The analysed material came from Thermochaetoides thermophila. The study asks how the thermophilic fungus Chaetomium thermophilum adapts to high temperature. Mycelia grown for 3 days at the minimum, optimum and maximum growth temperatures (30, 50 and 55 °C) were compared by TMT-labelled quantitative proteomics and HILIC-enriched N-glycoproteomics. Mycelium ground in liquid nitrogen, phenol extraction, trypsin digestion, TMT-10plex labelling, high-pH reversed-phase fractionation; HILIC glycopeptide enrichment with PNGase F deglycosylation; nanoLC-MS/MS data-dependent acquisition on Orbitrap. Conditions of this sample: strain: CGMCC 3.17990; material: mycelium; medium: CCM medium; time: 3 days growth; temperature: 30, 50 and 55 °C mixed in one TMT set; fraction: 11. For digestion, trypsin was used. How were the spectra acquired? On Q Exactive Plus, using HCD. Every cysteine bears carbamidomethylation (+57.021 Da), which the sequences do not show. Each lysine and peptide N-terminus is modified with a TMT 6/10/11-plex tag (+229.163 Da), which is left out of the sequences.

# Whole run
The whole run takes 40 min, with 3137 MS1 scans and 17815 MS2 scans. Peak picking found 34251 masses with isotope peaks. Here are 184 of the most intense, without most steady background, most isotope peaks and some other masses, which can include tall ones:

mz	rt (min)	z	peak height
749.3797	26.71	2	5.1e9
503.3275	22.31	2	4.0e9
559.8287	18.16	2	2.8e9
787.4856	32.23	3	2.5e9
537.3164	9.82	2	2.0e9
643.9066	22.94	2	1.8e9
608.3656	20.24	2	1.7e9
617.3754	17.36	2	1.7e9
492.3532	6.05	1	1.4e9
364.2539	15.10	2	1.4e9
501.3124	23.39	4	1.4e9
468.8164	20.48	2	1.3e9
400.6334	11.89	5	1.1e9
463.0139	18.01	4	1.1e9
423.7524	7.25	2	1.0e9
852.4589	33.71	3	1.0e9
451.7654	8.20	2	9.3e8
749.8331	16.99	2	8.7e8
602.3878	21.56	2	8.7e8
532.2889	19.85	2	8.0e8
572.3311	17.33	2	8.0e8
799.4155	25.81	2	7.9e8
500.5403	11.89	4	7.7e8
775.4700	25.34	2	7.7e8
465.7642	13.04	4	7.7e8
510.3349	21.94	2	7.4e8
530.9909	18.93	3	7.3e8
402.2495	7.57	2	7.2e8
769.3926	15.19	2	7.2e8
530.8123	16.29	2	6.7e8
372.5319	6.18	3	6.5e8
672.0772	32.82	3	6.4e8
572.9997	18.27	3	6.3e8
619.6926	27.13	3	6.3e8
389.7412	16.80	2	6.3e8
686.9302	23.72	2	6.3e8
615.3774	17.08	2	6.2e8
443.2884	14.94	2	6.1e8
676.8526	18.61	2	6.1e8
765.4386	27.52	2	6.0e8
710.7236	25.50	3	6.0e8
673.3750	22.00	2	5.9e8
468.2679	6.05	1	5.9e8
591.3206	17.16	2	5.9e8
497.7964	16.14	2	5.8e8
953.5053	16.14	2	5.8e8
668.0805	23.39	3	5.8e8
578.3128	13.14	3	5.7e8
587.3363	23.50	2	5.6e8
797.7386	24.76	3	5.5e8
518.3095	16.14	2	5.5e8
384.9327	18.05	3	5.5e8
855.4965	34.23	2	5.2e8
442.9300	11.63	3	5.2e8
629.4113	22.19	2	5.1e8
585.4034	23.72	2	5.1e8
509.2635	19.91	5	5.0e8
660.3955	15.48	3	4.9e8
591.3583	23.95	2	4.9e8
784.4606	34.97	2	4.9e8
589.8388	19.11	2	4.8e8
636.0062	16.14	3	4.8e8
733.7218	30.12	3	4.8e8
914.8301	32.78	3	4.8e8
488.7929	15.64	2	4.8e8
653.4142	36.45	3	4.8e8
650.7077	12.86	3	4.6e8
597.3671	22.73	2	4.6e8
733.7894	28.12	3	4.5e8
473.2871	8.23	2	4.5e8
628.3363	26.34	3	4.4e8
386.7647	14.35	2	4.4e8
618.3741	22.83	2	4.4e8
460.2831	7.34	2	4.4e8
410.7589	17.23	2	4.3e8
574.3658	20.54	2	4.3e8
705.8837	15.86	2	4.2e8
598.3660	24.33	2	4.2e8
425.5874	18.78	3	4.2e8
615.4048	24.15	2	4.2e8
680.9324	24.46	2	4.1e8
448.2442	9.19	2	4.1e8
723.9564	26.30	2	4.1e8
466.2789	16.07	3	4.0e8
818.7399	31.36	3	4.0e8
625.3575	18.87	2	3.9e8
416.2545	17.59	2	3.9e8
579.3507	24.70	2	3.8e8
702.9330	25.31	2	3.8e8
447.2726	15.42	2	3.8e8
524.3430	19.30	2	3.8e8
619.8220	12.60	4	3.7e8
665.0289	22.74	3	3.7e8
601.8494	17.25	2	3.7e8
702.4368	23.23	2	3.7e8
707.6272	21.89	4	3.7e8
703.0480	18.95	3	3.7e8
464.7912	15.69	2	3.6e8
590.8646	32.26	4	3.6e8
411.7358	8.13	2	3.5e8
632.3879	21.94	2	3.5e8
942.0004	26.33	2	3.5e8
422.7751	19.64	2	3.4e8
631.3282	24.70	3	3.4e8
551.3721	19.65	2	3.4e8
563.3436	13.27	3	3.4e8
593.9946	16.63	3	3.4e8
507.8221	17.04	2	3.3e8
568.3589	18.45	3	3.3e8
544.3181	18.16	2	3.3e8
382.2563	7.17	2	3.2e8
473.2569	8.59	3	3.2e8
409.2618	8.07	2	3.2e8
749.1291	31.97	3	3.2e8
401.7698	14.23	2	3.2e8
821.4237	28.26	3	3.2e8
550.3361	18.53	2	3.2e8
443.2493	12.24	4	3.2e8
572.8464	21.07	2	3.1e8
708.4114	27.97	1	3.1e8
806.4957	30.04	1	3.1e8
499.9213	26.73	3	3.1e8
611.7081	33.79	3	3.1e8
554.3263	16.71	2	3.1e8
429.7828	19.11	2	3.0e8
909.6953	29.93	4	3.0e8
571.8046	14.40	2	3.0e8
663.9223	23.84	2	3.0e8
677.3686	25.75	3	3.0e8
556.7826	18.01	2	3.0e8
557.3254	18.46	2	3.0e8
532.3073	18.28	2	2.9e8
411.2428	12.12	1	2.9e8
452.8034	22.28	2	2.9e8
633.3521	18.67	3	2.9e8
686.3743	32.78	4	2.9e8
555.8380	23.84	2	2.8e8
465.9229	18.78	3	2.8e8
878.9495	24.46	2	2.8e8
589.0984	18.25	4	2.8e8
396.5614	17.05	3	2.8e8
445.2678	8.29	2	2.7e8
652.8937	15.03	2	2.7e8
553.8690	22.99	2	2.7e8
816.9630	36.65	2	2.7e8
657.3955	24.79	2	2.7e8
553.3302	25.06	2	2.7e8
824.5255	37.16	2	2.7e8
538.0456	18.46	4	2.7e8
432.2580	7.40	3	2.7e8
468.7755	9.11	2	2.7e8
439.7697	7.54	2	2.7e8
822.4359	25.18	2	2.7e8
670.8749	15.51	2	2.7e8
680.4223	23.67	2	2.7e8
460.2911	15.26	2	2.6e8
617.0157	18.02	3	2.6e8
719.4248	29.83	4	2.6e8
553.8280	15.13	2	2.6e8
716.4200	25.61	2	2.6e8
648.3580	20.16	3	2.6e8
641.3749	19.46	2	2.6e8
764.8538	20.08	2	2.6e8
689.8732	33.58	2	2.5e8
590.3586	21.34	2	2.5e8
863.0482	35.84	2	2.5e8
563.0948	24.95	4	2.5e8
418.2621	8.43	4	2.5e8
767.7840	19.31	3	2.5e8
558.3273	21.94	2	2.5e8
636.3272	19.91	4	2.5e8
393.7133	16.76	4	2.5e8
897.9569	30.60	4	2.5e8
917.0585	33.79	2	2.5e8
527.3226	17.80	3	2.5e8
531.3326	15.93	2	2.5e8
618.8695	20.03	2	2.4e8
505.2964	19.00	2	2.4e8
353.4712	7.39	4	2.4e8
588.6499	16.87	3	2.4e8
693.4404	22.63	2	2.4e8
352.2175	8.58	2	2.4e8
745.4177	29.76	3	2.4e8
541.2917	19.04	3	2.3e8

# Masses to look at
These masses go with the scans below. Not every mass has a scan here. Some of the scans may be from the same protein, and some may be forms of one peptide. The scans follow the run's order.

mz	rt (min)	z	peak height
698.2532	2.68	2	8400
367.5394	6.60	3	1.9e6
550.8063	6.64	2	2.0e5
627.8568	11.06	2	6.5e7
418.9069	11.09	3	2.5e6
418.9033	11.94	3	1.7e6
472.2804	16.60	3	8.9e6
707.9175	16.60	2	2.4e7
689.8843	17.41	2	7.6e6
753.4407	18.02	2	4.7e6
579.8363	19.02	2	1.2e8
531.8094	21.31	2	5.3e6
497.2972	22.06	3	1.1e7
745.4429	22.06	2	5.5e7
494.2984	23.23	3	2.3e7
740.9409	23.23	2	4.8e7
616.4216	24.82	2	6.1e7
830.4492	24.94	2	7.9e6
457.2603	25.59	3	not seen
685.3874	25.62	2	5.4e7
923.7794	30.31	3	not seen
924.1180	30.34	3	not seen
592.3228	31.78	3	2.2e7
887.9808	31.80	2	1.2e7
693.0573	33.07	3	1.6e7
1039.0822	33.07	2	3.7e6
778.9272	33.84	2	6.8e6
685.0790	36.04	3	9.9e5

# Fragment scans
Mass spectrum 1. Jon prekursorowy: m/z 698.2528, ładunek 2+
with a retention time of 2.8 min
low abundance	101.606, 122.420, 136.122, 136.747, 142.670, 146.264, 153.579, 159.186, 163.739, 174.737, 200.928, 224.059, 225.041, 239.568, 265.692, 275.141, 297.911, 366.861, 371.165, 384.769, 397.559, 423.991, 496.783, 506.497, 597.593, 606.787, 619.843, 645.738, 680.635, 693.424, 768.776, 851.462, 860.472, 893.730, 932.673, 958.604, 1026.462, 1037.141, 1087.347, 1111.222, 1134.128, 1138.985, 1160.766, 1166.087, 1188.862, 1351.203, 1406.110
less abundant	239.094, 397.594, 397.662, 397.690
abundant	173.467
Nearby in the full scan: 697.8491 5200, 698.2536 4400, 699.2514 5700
Peak identities: no assignments
Interpretation: unknown

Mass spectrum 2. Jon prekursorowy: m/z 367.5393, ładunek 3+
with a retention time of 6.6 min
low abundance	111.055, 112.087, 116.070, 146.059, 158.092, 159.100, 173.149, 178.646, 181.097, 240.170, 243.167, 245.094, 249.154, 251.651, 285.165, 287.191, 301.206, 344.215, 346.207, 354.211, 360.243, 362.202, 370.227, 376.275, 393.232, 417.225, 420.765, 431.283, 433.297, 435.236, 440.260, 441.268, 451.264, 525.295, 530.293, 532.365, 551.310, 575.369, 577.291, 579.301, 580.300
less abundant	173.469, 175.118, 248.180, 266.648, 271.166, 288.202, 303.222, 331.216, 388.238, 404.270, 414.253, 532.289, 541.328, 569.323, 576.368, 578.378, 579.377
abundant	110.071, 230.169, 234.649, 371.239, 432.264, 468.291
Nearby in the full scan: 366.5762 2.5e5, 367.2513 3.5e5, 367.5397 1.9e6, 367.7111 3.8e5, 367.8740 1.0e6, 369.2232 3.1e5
Peak identities: 175.118 [y1 +R] | 288.202 [y2 +I] | 435.236 [y3 +M[Oxidation]] | 532.289 [y4 +P] | 266.648 [y4^2] | 331.216 [b1 +T] | 432.264 [b2 +T] | 569.323 [b3 +H] | 285.165 [b3^2] | 158.092 [y1-NH3] | 371.239 [y3-CH4SO] | 417.225 [y3-H2O] | 468.291 [y4-CH4SO] | 234.649 [y4-CH4SO^2] | 414.253 [b2-H2O] | 551.310 [b3-H2O] | 303.222 [a1] | 404.270 [a2] | 541.328 [a3] | 346.207 [precursor-CH4SO^3] | 245.094 [int PM[Oxidation]] | 110.071 [immonium H] | 112.087 [immonium R-NH3] | 230.169 [cleaved tag]
Interpretation: TTHPM[Oxidation]IR
Chance of being right: 0.99
Close rivals: -

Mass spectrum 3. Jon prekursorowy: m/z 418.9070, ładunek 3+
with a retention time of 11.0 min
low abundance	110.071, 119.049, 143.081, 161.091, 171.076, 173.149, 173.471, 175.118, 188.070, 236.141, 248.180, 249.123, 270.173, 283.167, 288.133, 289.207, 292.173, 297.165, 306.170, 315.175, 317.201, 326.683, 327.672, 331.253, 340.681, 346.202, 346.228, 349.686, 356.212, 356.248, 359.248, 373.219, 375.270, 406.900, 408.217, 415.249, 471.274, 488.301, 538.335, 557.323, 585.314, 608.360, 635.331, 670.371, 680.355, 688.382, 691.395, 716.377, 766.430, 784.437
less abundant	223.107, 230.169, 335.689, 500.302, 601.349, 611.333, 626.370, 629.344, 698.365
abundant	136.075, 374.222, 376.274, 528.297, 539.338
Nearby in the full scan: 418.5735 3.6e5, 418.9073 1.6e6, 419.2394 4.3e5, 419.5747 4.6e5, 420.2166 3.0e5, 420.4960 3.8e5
Peak identities: 376.274 [y1 +K] | 539.338 [y2 +Y] | 270.173 [y2^2] | 626.370 [y3 +S] | 784.437 [y5 +GT] | 317.201 [b1 +S] | 374.222 [b2 +G] | 471.274 [b3 +P] | 528.297 [b4 +G] | 629.344 [b5 +T] | 716.377 [b6 +S] | 359.248 [y1-NH3] | 608.360 [y3-H2O] | 766.430 [y5-H2O] | 356.212 [b2-H2O] | 611.333 [b5-H2O] | 698.365 [b6-H2O] | 289.207 [a1] | 346.228 [a2] | 500.302 [a4] | 601.349 [a5] | 688.382 [a6] | 136.075 [immonium Y] | 230.169 [cleaved tag]
Interpretation: SGPGTSYK
Chance of being right: 0.99
Close rivals: -

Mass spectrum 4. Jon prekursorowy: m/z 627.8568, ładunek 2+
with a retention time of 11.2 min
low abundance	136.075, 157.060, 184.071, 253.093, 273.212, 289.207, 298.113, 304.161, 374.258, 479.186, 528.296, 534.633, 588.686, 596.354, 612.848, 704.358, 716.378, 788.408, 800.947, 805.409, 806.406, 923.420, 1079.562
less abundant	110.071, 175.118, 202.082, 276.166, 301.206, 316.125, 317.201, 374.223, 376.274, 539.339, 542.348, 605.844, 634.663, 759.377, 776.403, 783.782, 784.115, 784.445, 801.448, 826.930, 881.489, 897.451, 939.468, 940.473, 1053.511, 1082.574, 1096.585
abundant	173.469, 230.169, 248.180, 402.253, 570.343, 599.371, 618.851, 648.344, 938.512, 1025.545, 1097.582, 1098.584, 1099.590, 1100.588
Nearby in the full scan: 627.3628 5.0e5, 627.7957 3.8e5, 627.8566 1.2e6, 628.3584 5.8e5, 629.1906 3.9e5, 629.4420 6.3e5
The same neutral mass as scan 3, in a different charge state and at about the same time. Shared peaks include that scan's b1, b2, b4, b6, y1, y2 and y5.
Peak identities: 376.274 [y1 +K] | 539.339 [y2 +Y] | 784.445 [y5 +GTS] | 881.489 [y6 +P] | 938.512 [y7 +G] | 317.201 [b1 +S] | 374.223 [b2 +G] | 528.296 [b4 +PG] | 716.378 [b6 +TS] | 289.207 [a1] | 618.851 [precursor-H2O^2] | 136.075 [immonium Y] | 230.169 [cleaved tag]
Interpretation: SGPGTSYK
Chance of being right: 0.99
Close rivals: -

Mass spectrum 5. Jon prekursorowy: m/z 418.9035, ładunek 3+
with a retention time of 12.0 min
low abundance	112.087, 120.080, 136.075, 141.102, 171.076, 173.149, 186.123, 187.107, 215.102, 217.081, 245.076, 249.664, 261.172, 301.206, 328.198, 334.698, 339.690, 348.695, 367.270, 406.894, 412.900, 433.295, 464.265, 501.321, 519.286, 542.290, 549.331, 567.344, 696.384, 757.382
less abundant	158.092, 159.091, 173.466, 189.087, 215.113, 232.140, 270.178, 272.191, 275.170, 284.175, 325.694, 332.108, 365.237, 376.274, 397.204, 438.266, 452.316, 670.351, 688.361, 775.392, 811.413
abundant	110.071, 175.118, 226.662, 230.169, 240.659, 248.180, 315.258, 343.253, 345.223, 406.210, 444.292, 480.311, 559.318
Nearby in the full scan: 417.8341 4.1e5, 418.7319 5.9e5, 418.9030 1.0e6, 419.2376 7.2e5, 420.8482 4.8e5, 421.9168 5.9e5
Peak identities: 175.118 [y1 +R] | 232.140 [y2 +G] | 345.223 [y3 +I] | 444.292 [y4 +V] | 559.318 [y5 +D] | 688.361 [y6 +E] | 775.392 [y7 +S] | 343.253 [b1 +I] | 480.311 [b2 +H] | 240.659 [b2^2] | 567.344 [b3 +S] | 284.175 [b3^2] | 696.384 [b4 +E] | 348.695 [b4^2] | 811.413 [b5 +D] | 406.210 [b5^2] | 158.092 [y1-NH3] | 215.113 [y2-NH3] | 328.198 [y3-NH3] | 542.290 [y5-NH3] | 670.351 [y6-H2O] | 757.382 [y7-H2O] | 549.331 [b3-H2O] | 275.170 [b3-H2O^2] | 339.690 [b4-H2O^2] | 397.204 [b5-H2O^2] | 315.258 [a1] | 452.316 [a2] | 412.900 [precursor-H2O^3] | 187.107 [int DV-CO] | 189.087 [int SE-CO] | 215.102 [int DV] | 217.081 [int SE] | 245.076 [int ED] | 270.178 [int VIG] | 332.108 [int SED] | 110.071 [immonium H] | 112.087 [immonium R-NH3] | 230.169 [cleaved tag]
Interpretation: IHSEDVIGR
Chance of being right: 0.99
Close rivals: -

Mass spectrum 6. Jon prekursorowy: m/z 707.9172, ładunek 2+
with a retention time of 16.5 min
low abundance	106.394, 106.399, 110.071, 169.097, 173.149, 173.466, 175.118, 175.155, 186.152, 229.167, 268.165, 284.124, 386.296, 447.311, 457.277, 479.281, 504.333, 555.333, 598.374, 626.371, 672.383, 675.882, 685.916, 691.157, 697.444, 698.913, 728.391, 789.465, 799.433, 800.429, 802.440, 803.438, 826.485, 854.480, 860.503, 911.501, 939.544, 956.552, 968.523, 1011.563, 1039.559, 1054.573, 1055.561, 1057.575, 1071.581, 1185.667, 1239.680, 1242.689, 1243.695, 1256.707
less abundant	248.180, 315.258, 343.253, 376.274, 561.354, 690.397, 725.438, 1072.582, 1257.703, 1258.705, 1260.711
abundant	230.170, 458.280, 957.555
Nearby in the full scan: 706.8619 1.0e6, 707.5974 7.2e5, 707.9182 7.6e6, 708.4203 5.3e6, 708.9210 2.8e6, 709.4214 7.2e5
Peak identities: 376.274 [y1 +K] | 447.311 [y2 +A] | 504.333 [y3 +G] | 561.354 [y4 +G] | 690.397 [y5 +E] | 789.465 [y6 +V] | 860.503 [y7 +A] | 957.555 [y8 +P] | 479.281 [y8^2] | 1072.582 [y9 +D] | 343.253 [b1 +I] | 458.280 [b2 +D] | 555.333 [b3 +P] | 626.371 [b4 +A] | 725.438 [b5 +V] | 854.480 [b6 +E] | 911.501 [b7 +G] | 968.523 [b8 +G] | 1039.559 [b9 +A] | 672.383 [y5-H2O] | 939.544 [y8-H2O] | 1054.573 [y9-H2O] | 1055.561 [y9-NH3] | 315.258 [a1] | 598.374 [a4] | 697.444 [a5] | 826.485 [a6] | 1011.563 [a9] | 698.913 [precursor-H2O^2] | 169.097 [int PA] | 268.165 [int PAV] | 284.124 [int DPA] | 230.170 [cleaved tag]
Interpretation: IDPAVEGGAK
Chance of being right: 0.99
Close rivals: -

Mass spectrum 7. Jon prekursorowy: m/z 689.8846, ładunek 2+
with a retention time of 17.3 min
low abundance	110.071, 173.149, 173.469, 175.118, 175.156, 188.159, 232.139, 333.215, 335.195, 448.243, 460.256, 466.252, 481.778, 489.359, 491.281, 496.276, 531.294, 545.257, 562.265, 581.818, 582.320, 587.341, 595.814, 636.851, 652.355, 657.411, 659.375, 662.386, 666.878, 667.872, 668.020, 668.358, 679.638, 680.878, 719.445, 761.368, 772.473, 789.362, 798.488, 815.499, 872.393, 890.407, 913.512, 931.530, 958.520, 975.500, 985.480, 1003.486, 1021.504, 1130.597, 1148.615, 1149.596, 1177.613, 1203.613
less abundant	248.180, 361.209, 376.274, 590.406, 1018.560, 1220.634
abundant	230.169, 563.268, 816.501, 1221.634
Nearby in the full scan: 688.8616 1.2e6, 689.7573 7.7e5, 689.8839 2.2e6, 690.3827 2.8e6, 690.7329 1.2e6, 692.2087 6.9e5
Peak identities: 376.274 [y1 +K] | 489.359 [y2 +L] | 590.406 [y3 +T] | 719.445 [y4 +E] | 816.501 [y5 +P] | 931.530 [y6 +D] | 1018.560 [y7 +S] | 361.209 [b1 +M] | 448.243 [b2 +S] | 563.268 [b3 +D] | 789.362 [b5 +PE] | 890.407 [b6 +T] | 1003.486 [b7 +L] | 798.488 [y5-H2O] | 913.512 [y6-H2O] | 545.257 [b3-H2O] | 872.393 [b6-H2O] | 985.480 [b7-H2O] | 333.215 [a1] | 761.368 [a5] | 975.500 [a7] | 680.878 [precursor-H2O^2] | 230.169 [cleaved tag]
Interpretation: MSDPETLK
Chance of being right: 0.99
Close rivals: -

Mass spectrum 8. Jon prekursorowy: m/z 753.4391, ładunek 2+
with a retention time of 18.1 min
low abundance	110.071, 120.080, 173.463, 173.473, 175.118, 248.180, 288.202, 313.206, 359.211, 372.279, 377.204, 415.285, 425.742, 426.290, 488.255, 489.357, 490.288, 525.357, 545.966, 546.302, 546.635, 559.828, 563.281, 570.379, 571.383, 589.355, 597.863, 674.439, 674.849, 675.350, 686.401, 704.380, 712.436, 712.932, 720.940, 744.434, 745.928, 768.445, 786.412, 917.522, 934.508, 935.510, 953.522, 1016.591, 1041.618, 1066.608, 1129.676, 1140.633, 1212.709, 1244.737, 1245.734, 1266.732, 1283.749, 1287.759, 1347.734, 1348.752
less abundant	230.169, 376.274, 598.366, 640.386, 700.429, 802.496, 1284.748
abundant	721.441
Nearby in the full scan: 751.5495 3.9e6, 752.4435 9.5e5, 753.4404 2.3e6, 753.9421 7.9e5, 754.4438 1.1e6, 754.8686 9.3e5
Peak identities: 376.274 [y1 +K] | 489.357 [y2 +I] | 674.439 [y4 +GQ] | 802.496 [y6 +GA] | 917.522 [y7 +D] | 1016.591 [y8 +V] | 1129.676 [y9 +L] | 377.204 [b1 +M[Oxidation]] | 490.288 [b2 +L] | 589.355 [b3 +V] | 704.380 [b4 +D] | 426.290 [b2-CH4SO] | 525.357 [b3-CH4SO] | 640.386 [b4-CH4SO] | 768.445 [b6-CH4SO] | 953.522 [b8-CH4SO] | 1066.608 [b9-CH4SO] | 721.441 [precursor-CH4SO^2] | 744.434 [precursor-H2O^2] | 230.169 [cleaved tag]
Interpretation: M[Oxidation]LVDGAGQIK
Chance of being right: 0.90
Close rivals: -

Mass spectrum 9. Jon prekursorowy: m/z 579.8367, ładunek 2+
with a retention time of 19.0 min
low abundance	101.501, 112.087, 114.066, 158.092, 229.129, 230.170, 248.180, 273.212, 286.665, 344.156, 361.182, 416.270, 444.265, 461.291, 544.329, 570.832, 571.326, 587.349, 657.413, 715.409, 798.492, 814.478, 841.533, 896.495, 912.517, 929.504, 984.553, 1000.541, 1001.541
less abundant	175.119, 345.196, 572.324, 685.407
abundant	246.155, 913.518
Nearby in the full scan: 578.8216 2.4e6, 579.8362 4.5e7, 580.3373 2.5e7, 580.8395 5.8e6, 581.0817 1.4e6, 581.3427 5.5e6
Peak identities: 175.119 [y1 +R] | 246.155 [y2 +A] | 361.182 [y3 +D] | 587.349 [y5 +IL] | 715.409 [y6 +Q] | 814.478 [y7 +V] | 345.196 [b1 +D] | 444.265 [b2 +V] | 572.324 [b3 +Q] | 685.407 [b4 +I] | 798.492 [b5 +L] | 913.518 [b6 +D] | 984.553 [b7 +A] | 158.092 [y1-NH3] | 229.129 [y2-NH3] | 344.156 [y3-NH3] | 896.495 [b6-NH3] | 416.270 [a2] | 544.329 [a3] | 657.413 [a4] | 570.832 [precursor-H2O^2] | 571.326 [precursor-NH3^2] | 112.087 [immonium R-NH3] | 230.170 [cleaved tag]
Interpretation: DVQILDAR
Chance of being right: 0.99
Close rivals: -

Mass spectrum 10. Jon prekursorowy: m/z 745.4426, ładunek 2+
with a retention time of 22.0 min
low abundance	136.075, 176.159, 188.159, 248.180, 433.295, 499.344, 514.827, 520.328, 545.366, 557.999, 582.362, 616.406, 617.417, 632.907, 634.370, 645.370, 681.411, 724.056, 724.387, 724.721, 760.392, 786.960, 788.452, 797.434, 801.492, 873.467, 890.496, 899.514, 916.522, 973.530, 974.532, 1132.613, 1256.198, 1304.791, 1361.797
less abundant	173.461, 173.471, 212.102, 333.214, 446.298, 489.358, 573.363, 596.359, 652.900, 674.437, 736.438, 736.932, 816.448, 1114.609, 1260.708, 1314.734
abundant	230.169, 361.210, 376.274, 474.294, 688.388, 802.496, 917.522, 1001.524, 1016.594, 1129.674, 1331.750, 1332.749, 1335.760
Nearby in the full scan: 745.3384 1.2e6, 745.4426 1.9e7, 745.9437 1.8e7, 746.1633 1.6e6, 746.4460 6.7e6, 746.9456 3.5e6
Compared with scan 8, this peptide measures about 15.99 Da lighter. Shared peaks include scan 8's y1, y2, y4, y6, y7, y8 and y9. Moved by the same mass: scan 8's b1 to 361.210, b2 to 474.294, b3 to 573.363, b4 to 688.388.
Peak identities: 376.274 [y1 +K] | 489.358 [y2 +I] | 617.417 [y3 +Q] | 674.437 [y4 +G] | 802.496 [y6 +GA] | 917.522 [y7 +D] | 1016.594 [y8 +V] | 1129.674 [y9 +L] | 361.210 [b1 +M] | 474.294 [b2 +L] | 573.363 [b3 +V] | 688.388 [b4 +D] | 816.448 [b6 +GA] | 873.467 [b7 +G] | 1001.524 [b8 +Q] | 1114.609 [b9 +I] | 899.514 [y7-H2O] | 333.214 [a1] | 446.298 [a2] | 545.366 [a3] | 788.452 [a6] | 973.530 [a8] | 736.438 [precursor-H2O^2] | 736.932 [precursor-NH3^2] | 230.169 [cleaved tag] | 974.532 [a8 M+1]
Interpretation: MLVDGAGQIK
Chance of being right: 0.99
Close rivals: -

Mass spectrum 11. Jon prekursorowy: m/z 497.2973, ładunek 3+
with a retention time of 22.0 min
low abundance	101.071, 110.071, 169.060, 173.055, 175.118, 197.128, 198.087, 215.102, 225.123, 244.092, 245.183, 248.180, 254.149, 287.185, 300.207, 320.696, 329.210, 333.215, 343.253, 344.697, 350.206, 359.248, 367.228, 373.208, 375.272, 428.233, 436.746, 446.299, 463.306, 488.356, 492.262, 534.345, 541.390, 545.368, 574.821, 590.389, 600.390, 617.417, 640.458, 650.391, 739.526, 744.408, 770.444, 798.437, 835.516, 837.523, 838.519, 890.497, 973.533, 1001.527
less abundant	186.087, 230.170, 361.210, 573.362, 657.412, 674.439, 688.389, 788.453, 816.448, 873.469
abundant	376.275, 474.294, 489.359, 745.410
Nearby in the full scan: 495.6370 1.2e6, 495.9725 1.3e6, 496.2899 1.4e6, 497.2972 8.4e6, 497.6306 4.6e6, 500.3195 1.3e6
Same neutral mass as scan 10, in a different charge state and at about the same time. The peaks in common include scan 10's b4, b6, b7, b8, y1, y2, y3 and y4.
Peak identities: 376.275 [y1 +K] | 489.359 [y2 +I] | 245.183 [y2^2] | 617.417 [y3 +Q] | 674.439 [y4 +G] | 361.210 [b1 +M] | 474.294 [b2 +L] | 573.362 [b3 +V] | 688.389 [b4 +D] | 745.410 [b5 +G] | 816.448 [b6 +A] | 873.469 [b7 +G] | 1001.527 [b8 +Q] | 359.248 [y1-NH3] | 600.390 [y3-NH3] | 657.412 [y4-NH3] | 329.210 [y4-NH3^2] | 798.437 [b6-H2O] | 333.215 [a1] | 446.299 [a2] | 545.368 [a3] | 788.453 [a6] | 973.533 [a8] | 173.055 [int DG] | 186.087 [int GQ] | 215.102 [int VD] | 244.092 [int DGA] | 101.071 [immonium Q] | 230.170 [cleaved tag]
Interpretation: MLVDGAGQIK
Chance of being right: 0.99
Close rivals: -

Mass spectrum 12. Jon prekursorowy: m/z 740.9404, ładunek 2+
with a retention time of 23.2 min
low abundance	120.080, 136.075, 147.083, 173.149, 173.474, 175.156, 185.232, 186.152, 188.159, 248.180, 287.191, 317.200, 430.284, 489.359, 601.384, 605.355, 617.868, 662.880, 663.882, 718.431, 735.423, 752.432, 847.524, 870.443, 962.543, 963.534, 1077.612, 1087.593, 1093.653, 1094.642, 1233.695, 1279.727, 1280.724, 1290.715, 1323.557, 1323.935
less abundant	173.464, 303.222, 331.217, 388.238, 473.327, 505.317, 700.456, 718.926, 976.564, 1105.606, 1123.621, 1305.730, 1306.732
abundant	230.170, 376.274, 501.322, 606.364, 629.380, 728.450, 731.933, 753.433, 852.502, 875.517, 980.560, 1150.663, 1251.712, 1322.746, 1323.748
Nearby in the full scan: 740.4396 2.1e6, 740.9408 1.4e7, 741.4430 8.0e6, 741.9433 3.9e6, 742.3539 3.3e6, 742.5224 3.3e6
Peak identities: 376.274 [y1 +K] | 505.317 [y2 +E] | 606.364 [y3 +T] | 753.433 [y4 +F] | 852.502 [y5 +V] | 980.560 [y6 +Q] | 1093.653 [y7 +I] | 1150.663 [y8 +G] | 331.217 [b1 +T] | 388.238 [b2 +G] | 501.322 [b3 +I] | 629.380 [b4 +Q] | 728.450 [b5 +V] | 875.517 [b6 +F] | 976.564 [b7 +T] | 1105.606 [b8 +E] | 735.423 [y4-H2O] | 962.543 [y6-H2O] | 963.534 [y6-NH3] | 1087.593 [b8-H2O] | 303.222 [a1] | 473.327 [a3] | 601.384 [a4] | 700.456 [a5] | 847.524 [a6] | 1077.612 [a8] | 731.933 [precursor-H2O^2] | 120.080 [immonium F] | 230.170 [cleaved tag]
Interpretation: TGIQVFTEK
Chance of being right: 0.99
Close rivals: -

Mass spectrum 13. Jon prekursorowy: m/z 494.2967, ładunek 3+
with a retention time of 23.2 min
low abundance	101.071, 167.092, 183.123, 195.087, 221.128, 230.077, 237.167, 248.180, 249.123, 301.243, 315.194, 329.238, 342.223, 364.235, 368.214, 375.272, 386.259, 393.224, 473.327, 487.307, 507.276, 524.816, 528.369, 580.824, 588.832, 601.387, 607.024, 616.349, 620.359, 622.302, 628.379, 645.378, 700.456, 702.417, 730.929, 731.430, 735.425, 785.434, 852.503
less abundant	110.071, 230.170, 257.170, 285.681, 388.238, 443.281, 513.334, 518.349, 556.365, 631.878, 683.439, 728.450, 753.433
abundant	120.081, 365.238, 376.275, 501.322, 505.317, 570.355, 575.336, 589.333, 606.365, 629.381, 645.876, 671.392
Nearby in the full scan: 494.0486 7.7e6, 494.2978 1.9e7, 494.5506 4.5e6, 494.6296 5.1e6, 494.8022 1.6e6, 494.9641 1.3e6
The same neutral mass as scan 12, in a different charge state and at about the same time. The peaks in common include scan 12's b3, b4, b5, y1, y2, y3, y4 and y5.
Peak identities: 376.275 [y1 +K] | 505.317 [y2 +E] | 606.365 [y3 +T] | 753.433 [y4 +F] | 852.503 [y5 +V] | 388.238 [b2 +TG] | 501.322 [b3 +I] | 629.381 [b4 +Q] | 728.450 [b5 +V] | 487.307 [y2-H2O] | 589.333 [y3-NH3] | 735.425 [y4-H2O] | 368.214 [y4-H2O^2] | 473.327 [a3] | 601.387 [a4] | 700.456 [a5] | 221.128 [int FT-CO] | 249.123 [int FT] | 101.071 [immonium Q] | 120.081 [immonium F] | 230.170 [cleaved tag]
Interpretation: TGIQVFTEK
Chance of being right: 0.99
Close rivals: -

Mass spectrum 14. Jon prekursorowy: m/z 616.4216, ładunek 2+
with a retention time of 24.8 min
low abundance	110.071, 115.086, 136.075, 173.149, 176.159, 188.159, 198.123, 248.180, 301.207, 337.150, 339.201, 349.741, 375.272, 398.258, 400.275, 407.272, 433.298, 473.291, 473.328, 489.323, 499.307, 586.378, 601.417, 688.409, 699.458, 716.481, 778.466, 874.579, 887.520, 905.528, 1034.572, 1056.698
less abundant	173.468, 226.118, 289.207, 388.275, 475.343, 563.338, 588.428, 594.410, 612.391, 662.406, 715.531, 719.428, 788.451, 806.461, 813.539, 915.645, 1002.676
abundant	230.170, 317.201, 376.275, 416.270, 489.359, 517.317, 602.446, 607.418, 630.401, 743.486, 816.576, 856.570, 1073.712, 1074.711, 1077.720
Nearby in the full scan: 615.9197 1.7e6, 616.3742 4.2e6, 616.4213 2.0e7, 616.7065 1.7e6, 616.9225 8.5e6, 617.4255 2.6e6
Peak identities: 376.275 [y1 +K] | 489.359 [y2 +I] | 602.446 [y3 +L] | 715.531 [y4 +I] | 816.576 [y5 +T] | 915.645 [y6 +V] | 317.201 [b1 +S] | 416.270 [b2 +V] | 517.317 [b3 +T] | 630.401 [b4 +I] | 743.486 [b5 +L] | 856.570 [b6 +I] | 400.275 [y5-NH3^2] | 398.258 [b2-H2O] | 499.307 [b3-H2O] | 612.391 [b4-H2O] | 289.207 [a1] | 388.275 [a2] | 489.323 [a3] | 607.418 [precursor-H2O^2] | 230.170 [cleaved tag]
Interpretation: SVTILIK
Chance of being right: 0.99
Close rivals: -

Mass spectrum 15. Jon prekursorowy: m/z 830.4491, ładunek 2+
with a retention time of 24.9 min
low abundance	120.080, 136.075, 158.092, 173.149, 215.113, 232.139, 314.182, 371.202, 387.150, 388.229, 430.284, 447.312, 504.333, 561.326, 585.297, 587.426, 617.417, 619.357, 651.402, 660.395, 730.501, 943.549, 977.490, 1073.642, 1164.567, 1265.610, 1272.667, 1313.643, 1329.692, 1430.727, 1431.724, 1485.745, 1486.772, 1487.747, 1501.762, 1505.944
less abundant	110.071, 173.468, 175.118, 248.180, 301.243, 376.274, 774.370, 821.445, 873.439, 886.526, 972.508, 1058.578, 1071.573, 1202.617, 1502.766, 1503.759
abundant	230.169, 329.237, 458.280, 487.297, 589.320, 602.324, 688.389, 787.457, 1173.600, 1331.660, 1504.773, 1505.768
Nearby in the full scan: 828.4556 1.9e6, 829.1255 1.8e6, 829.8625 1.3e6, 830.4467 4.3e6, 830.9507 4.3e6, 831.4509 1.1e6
Peak identities: 175.118 [y1 +R] | 232.139 [y2 +G] | 388.229 [y4 +GV] | 487.297 [y5 +V] | 602.324 [y6 +D] | 774.370 [y8 +GD] | 873.439 [y9 +V] | 972.508 [y10 +V] | 1071.573 [y11 +V] | 1202.617 [y12 +M] | 1331.660 [y13 +E] | 329.237 [b1 +V] | 458.280 [b2 +E] | 589.320 [b3 +M] | 688.389 [b4 +V] | 787.457 [b5 +V] | 886.526 [b6 +V] | 943.549 [b7 +G] | 1058.578 [b8 +D] | 1173.600 [b9 +D] | 1272.667 [b10 +V] | 1329.692 [b11 +G] | 158.092 [y1-NH3] | 215.113 [y2-NH3] | 314.182 [y3-NH3] | 371.202 [y4-NH3] | 585.297 [y6-NH3] | 1313.643 [y13-H2O] | 301.243 [a1] | 430.284 [a2] | 561.326 [a3] | 660.395 [a4] | 821.445 [precursor-H2O^2] | 387.150 [int VGDD] | 230.169 [cleaved tag]
Interpretation: VEMVVVGDDVGVGR
Chance of being right: 0.99
Close rivals: -

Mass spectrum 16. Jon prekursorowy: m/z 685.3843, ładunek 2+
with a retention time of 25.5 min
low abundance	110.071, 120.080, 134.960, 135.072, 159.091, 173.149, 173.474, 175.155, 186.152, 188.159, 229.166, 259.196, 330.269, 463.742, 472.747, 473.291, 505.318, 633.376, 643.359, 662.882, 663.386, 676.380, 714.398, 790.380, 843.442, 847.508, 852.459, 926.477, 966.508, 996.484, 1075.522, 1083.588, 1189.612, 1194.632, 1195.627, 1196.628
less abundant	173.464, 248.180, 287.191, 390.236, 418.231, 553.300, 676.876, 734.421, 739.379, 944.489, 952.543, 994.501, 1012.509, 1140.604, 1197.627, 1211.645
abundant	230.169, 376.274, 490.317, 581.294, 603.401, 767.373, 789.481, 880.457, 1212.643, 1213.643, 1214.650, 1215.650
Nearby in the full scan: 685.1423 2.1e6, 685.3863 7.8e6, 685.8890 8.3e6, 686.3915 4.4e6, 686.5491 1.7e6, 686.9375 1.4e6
Peak identities: 376.274 [y1 +K] | 490.317 [y2 +N] | 603.401 [y3 +I] | 789.481 [y4 +W] | 952.543 [y5 +Y] | 1083.588 [y6 +M] | 287.191 [b1 +G] | 418.231 [b2 +M] | 581.294 [b3 +Y] | 767.373 [b4 +W] | 880.457 [b5 +I] | 994.501 [b6 +N] | 473.291 [y2-NH3] | 259.196 [a1] | 390.236 [a2] | 553.300 [a3] | 739.379 [a4] | 852.459 [a5] | 966.508 [a6] | 676.380 [precursor-H2O^2] | 676.876 [precursor-NH3^2] | 159.091 [immonium W] | 230.169 [cleaved tag]
Interpretation: GMYWINK
Chance of being right: 0.99
Close rivals: -

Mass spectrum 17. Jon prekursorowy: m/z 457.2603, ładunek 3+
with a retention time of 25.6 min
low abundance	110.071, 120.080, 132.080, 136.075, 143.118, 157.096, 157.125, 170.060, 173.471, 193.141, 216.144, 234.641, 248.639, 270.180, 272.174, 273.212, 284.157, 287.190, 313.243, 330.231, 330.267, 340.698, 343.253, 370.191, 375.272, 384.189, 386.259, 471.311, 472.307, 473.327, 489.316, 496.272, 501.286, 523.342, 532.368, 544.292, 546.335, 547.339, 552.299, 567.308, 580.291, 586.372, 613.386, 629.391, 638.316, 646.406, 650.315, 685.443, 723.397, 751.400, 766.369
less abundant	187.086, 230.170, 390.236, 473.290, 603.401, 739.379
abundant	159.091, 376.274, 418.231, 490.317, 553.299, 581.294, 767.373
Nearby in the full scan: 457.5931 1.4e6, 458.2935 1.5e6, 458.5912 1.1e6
The same neutral mass as scan 16, at another charge and at about the same time. Recurring here: that scan's b1, b2, b3, b4, y1, y2 and y3.
Peak identities: 376.274 [y1 +K] | 490.317 [y2 +N] | 603.401 [y3 +I] | 287.190 [b1 +G] | 418.231 [b2 +M] | 581.294 [b3 +Y] | 767.373 [b4 +W] | 472.307 [y2-H2O] | 473.290 [y2-NH3] | 586.372 [y3-NH3] | 390.236 [a2] | 553.299 [a3] | 739.379 [a4] | 136.075 [immonium Y] | 159.091 [immonium W] | 230.170 [cleaved tag]
Interpretation: GMYWINK
Chance of being right: 0.99
Close rivals: -

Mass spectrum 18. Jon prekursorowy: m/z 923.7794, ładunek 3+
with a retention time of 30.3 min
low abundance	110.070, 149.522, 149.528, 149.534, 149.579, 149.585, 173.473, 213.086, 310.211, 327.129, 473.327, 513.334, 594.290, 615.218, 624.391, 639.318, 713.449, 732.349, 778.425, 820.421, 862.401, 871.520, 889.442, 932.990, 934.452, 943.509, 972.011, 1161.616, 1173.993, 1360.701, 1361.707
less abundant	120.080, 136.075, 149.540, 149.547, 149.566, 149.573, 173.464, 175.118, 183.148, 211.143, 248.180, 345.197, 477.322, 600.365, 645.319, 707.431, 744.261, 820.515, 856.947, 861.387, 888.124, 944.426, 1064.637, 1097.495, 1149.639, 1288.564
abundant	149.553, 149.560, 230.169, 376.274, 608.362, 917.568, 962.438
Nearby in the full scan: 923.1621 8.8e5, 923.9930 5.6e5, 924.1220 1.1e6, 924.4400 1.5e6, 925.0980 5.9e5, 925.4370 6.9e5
Peak identities: 376.274 [y1 +K] | 477.322 [y2 +T] | 608.362 [y3 +M] | 707.431 [y4 +V] | 820.515 [y5 +L] | 917.568 [y6 +P] | 1064.637 [y7 +F] | 345.197 [b1 +N[Deamidated]] | 645.319 [b4 +GGW] | 732.349 [b5 +S] | 861.387 [b6 +E] | 962.438 [b7 +T] | 1288.564 [b10 +PDN] | 944.426 [b7-H2O] | 183.148 [int PL-CO] | 211.143 [int PL] | 213.086 [int PD] | 310.211 [int PLV] | 327.129 [int PDN] | 615.218 [int PDNCQ] | 744.261 [int PDNCQE] | 120.080 [immonium F] | 230.169 [cleaved tag]
Interpretation: N[Deamidated]GGWSETPDNCQEFPLVMTK
Chance of being right: 0.99
Close rivals: -

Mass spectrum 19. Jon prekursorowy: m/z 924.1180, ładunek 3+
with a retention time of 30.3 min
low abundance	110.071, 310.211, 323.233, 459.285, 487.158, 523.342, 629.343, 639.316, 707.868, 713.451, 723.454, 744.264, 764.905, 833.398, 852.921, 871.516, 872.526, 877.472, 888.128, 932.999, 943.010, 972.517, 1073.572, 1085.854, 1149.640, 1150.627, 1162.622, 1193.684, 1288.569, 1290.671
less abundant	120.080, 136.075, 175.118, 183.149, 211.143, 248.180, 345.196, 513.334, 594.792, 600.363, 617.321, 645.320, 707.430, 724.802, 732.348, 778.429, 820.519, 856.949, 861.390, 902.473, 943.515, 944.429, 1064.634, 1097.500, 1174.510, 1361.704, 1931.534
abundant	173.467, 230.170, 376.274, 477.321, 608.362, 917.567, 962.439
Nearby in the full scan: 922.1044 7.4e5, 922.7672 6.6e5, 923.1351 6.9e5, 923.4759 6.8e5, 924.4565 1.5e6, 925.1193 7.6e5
Peak identities: 376.274 [y1 +K] | 477.321 [y2 +T] | 608.362 [y3 +M] | 707.430 [y4 +V] | 820.519 [y5 +L] | 917.567 [y6 +P] | 459.285 [y6^2] | 1064.634 [y7 +F] | 1193.684 [y8 +E] | 345.196 [b1 +N[Deamidated]] | 645.320 [b4 +GGW] | 732.348 [b5 +S] | 861.390 [b6 +E] | 962.439 [b7 +T] | 1174.510 [b9 +PD] | 1288.569 [b10 +N] | 944.429 [b7-H2O] | 617.321 [a4] | 833.398 [a6] | 183.149 [int PL-CO] | 211.143 [int PL] | 310.211 [int PLV] | 487.158 [int PDNC] | 744.264 [int PDNCQE] | 120.080 [immonium F] | 230.170 [cleaved tag]
Interpretation: N[Deamidated]GGWSETPDNCQEFPLVMTK at M+1
Chance of being right: 0.90
Close rivals: -

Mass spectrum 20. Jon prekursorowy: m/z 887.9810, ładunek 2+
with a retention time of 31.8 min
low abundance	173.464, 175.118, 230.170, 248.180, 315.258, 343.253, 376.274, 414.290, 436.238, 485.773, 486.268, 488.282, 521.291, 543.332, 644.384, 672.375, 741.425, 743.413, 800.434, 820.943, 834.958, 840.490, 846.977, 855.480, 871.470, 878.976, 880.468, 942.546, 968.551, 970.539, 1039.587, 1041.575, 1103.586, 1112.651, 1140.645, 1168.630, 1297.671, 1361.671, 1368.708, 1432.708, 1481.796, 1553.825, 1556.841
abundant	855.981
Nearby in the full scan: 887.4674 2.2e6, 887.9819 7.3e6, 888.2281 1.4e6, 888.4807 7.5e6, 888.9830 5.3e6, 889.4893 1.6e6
Peak identities: 175.118 [y1 +R] | 488.282 [y4 +ALE] | 1103.586 [y11] | 1361.671 [y13 +EE] | 1432.708 [y14 +A] | 343.253 [b1 +I] | 414.290 [b2 +A] | 543.332 [b3 +E] | 672.375 [b4 +E] | 743.413 [b5 +A] | 800.434 [b6 +G] | 871.470 [b7 +A] | 970.539 [b8 +V] | 1041.575 [b9 +A] | 1140.645 [b10 +V] | 741.425 [y7-CH4SO] | 840.490 [y8-CH4SO] | 968.551 [y10-CH4SO] | 1039.587 [y11-CH4SO] | 1168.630 [y12-CH4SO] | 1297.671 [y13-CH4SO] | 1368.708 [y14-CH4SO] | 315.258 [a1] | 644.384 [a4] | 942.546 [a8] | 1112.651 [a10] | 855.981 [precursor-CH4SO^2] | 878.976 [precursor-H2O^2] | 230.170 [cleaved tag]
Interpretation: IAEEAGAVAVM[Oxidation]ALER
Chance of being right: 0.99
Close rivals: -

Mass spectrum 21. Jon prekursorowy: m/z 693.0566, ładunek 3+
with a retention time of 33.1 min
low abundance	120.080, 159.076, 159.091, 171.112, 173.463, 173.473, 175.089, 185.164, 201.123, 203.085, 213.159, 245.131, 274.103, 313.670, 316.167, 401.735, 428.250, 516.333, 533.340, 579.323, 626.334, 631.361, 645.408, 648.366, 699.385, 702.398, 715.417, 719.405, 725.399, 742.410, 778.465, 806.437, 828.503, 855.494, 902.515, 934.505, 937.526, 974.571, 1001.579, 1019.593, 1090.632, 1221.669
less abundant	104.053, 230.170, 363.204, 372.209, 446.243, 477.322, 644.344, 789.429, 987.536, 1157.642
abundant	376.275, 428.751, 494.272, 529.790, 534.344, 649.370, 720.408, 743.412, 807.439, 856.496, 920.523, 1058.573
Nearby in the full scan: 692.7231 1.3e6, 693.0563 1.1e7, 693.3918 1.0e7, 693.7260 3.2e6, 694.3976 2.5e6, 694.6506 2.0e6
Peak identities: 376.275 [y1 +K] | 477.322 [y2 +T] | 534.344 [y3 +G] | 649.370 [y4 +D] | 720.408 [y5 +A] | 807.439 [y6 +S] | 920.523 [y7 +I] | 1019.593 [y8 +V] | 1090.632 [y9 +A] | 1221.669 [y10 +M] | 446.243 [b2 +TD] | 644.344 [b4 +PT] | 743.412 [b5 +V] | 856.496 [b6 +I] | 987.536 [b7 +M] | 1058.573 [b8 +A] | 1157.642 [b9 +V] | 516.333 [y3-H2O] | 631.361 [y4-H2O] | 702.398 [y5-H2O] | 789.429 [y6-H2O] | 902.515 [y7-H2O] | 1001.579 [y8-H2O] | 626.334 [b4-H2O] | 725.399 [b5-H2O] | 715.417 [a5] | 828.503 [a6] | 159.076 [int SA] | 171.112 [int AV] | 175.089 [int MA-CO] | 185.164 [int VI-CO] | 201.123 [int TV] | 203.085 [int MA] | 213.159 [int VI] | 245.131 [int IM] | 274.103 [int SAD] | 316.167 [int IMA] | 104.053 [immonium M] | 230.170 [cleaved tag]
Interpretation: TDPTVIMAVISADGTK
Chance of being right: 0.99
Close rivals: -

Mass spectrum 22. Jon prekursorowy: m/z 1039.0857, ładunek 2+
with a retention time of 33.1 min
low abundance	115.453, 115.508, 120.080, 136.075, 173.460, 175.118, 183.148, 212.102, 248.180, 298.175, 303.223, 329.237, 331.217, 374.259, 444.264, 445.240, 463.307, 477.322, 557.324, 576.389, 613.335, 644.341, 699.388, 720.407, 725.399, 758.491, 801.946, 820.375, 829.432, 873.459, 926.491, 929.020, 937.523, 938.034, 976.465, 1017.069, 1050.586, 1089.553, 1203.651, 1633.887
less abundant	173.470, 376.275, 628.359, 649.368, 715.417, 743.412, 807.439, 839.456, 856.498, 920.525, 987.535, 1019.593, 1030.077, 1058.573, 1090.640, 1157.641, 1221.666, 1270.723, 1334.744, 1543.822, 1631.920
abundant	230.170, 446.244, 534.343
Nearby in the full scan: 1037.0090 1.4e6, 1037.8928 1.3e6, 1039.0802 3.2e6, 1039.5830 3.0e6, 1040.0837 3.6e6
Same neutral mass as scan 21, in a different charge state and at about the same time. The peaks in common include scan 21's y2, y3, y4, y5, y6, y7, y8 and y10.
Peak identities: 376.275 [y1 +K] | 477.322 [y2 +T] | 534.343 [y3 +G] | 649.368 [y4 +D] | 720.407 [y5 +A] | 807.439 [y6 +S] | 920.525 [y7 +I] | 1019.593 [y8 +V] | 1221.666 [y10 +MA] | 1334.744 [y11 +I] | 1631.920 [y14 +PTV] | 331.217 [b1 +T] | 446.244 [b2 +D] | 644.341 [b4 +PT] | 743.412 [b5 +V] | 856.498 [b6 +I] | 987.535 [b7 +M] | 1058.573 [b8 +A] | 1157.641 [b9 +V] | 1270.723 [b10 +I] | 1543.822 [b13 +SAD] | 1203.651 [y10-H2O] | 725.399 [b5-H2O] | 303.223 [a1] | 715.417 [a5] | 1030.077 [precursor-H2O^2] | 298.175 [int PTV] | 613.335 [int PTVIMA] | 230.170 [cleaved tag]
Interpretation: TDPTVIMAVISADGTK
Chance of being right: 0.99
Close rivals: -

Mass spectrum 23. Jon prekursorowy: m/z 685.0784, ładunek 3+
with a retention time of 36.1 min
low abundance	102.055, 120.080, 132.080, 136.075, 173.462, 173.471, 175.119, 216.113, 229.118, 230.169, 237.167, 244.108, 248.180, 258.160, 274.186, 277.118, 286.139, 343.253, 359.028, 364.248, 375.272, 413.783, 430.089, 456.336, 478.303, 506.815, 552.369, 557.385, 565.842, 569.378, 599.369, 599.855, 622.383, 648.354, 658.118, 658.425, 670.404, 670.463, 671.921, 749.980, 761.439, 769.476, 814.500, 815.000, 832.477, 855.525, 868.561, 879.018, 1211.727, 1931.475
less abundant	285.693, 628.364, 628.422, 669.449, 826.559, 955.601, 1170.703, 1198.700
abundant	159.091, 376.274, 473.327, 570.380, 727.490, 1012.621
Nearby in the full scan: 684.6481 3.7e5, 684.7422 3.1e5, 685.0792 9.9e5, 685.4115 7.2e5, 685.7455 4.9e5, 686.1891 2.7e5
Peak identities: 376.274 [y1 +K] | 473.327 [y2 +P] | 237.167 [y2^2] | 570.380 [y3 +P] | 285.693 [y3^2] | 669.449 [y4 +V] | 855.525 [y5 +W] | 343.253 [b1 +L] | 456.336 [b2 +I] | 557.385 [b3 +T] | 628.422 [b4 +A] | 727.490 [b5 +V] | 826.559 [b6 +V] | 955.601 [b7 +E] | 1012.621 [b8 +G] | 1198.700 [b9 +W] | 552.369 [y3-H2O] | 1170.703 [a9] | 216.113 [int GW-CO] | 229.118 [int VE] | 244.108 [int GW] | 286.139 [int VEG] | 102.055 [immonium E] | 159.091 [immonium W] | 230.169 [cleaved tag]
Interpretation: LITAVVEGWWVPPK
Chance of being right: 0.99
Close rivals: -

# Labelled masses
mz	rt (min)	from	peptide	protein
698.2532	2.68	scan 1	unknown	-
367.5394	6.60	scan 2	TTHPM[Oxidation]IR	Uncharacterized protein (G0S898)
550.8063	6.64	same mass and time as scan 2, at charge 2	TTHPM[Oxidation]IR	Uncharacterized protein (G0S898)
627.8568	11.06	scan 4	SGPGTSYK	SH3b domain-containing protein (G0SG36)
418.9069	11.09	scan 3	SGPGTSYK	SH3b domain-containing protein (G0SG36)
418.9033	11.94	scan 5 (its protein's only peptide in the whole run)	IHSEDVIGR	DNA-directed RNA polymerase (G0S6Z1) (rests on one peptide)
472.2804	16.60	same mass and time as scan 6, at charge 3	IDPAVEGGAK	Uncharacterized protein (G0S898)
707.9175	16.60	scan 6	IDPAVEGGAK	Uncharacterized protein (G0S898)
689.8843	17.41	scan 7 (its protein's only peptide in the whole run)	MSDPETLK	Putative hmp1 protein (G0SDC0) (rests on one peptide)
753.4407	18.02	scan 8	M[Oxidation]LVDGAGQIK	T-complex protein 1 subunit zeta (G0S2Z9)
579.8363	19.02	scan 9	DVQILDAR	Thiosulfate sulfurtransferase-like protein (G0SAW7)
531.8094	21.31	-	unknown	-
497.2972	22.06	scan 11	MLVDGAGQIK	T-complex protein 1 subunit zeta (G0S2Z9)
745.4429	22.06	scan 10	MLVDGAGQIK	T-complex protein 1 subunit zeta (G0S2Z9)
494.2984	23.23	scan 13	TGIQVFTEK	Thiosulfate sulfurtransferase-like protein (G0SAW7)
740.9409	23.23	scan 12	TGIQVFTEK	Thiosulfate sulfurtransferase-like protein (G0SAW7)
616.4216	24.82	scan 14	SVTILIK	T-complex protein 1 subunit zeta (G0S2Z9)
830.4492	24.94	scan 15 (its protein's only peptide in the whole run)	VEMVVVGDDVGVGR	Dihydroxyacetone kinase-like protein (G0SFA4) (rests on one peptide)
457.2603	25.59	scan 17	GMYWINK	SH3b domain-containing protein (G0SG36)
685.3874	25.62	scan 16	GMYWINK	SH3b domain-containing protein (G0SG36)
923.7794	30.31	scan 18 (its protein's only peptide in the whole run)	N[Deamidated]GGWSETPDNCQEFPLVMTK	Transcription initiation factor IIF subunit alpha-like protein (G0S846) (rests on one peptide)
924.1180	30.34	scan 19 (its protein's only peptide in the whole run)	N[Deamidated]GGWSETPDNCQEFPLVMTK at M+1	Transcription initiation factor IIF subunit alpha-like protein (G0S846) (rests on one peptide)
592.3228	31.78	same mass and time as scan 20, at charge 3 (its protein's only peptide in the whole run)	IAEEAGAVAVM[Oxidation]ALER	pyridoxal 5'-phosphate synthase (glutamine hydrolyzing) (G0S7V9) (rests on one peptide)
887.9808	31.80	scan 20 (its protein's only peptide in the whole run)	IAEEAGAVAVM[Oxidation]ALER	pyridoxal 5'-phosphate synthase (glutamine hydrolyzing) (G0S7V9) (rests on one peptide)
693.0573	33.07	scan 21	TDPTVIMAVISADGTK	NAD(+) diphosphatase (G0S500)
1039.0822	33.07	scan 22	TDPTVIMAVISADGTK	NAD(+) diphosphatase (G0S500)
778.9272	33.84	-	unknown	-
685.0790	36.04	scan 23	LITAVVEGWWVPPK	NAD(+) diphosphatase (G0S500)

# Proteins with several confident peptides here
- Scans 2 and 6: 2 peptides of Uncharacterized protein (CTHT_0038060, G0S898, Chaetomium thermophilum). These scans cover residues 77-83 and 371-380 of its 460 residues.
- Scans 3, 4, 16 and 17: 2 peptides of SH3b domain-containing protein (CTHT_0064900, G0SG36, Chaetomium thermophilum). These scans cover residues 31-38 and 121-127 of its 253 residues.
- Scans 8, 10, 11 and 14: 2 peptides of T-complex protein 1 subunit zeta (CTHT_0019120, G0S2Z9, Chaetomium thermophilum). These scans cover residues 46-55 and 372-378 of its 546 residues.
- Scans 9, 12 and 13: 2 peptides of Thiosulfate sulfurtransferase-like protein (CTHT_0048050, G0SAW7, Chaetomium thermophilum). These scans cover residues 90-98 and 229-236 of its 350 residues.
- Scans 21, 22 and 23: 2 peptides of NAD(+) diphosphatase (CTHT_0023570, G0S500, Chaetomium thermophilum). These scans cover residues 255-270 and 400-413 of its 414 residues.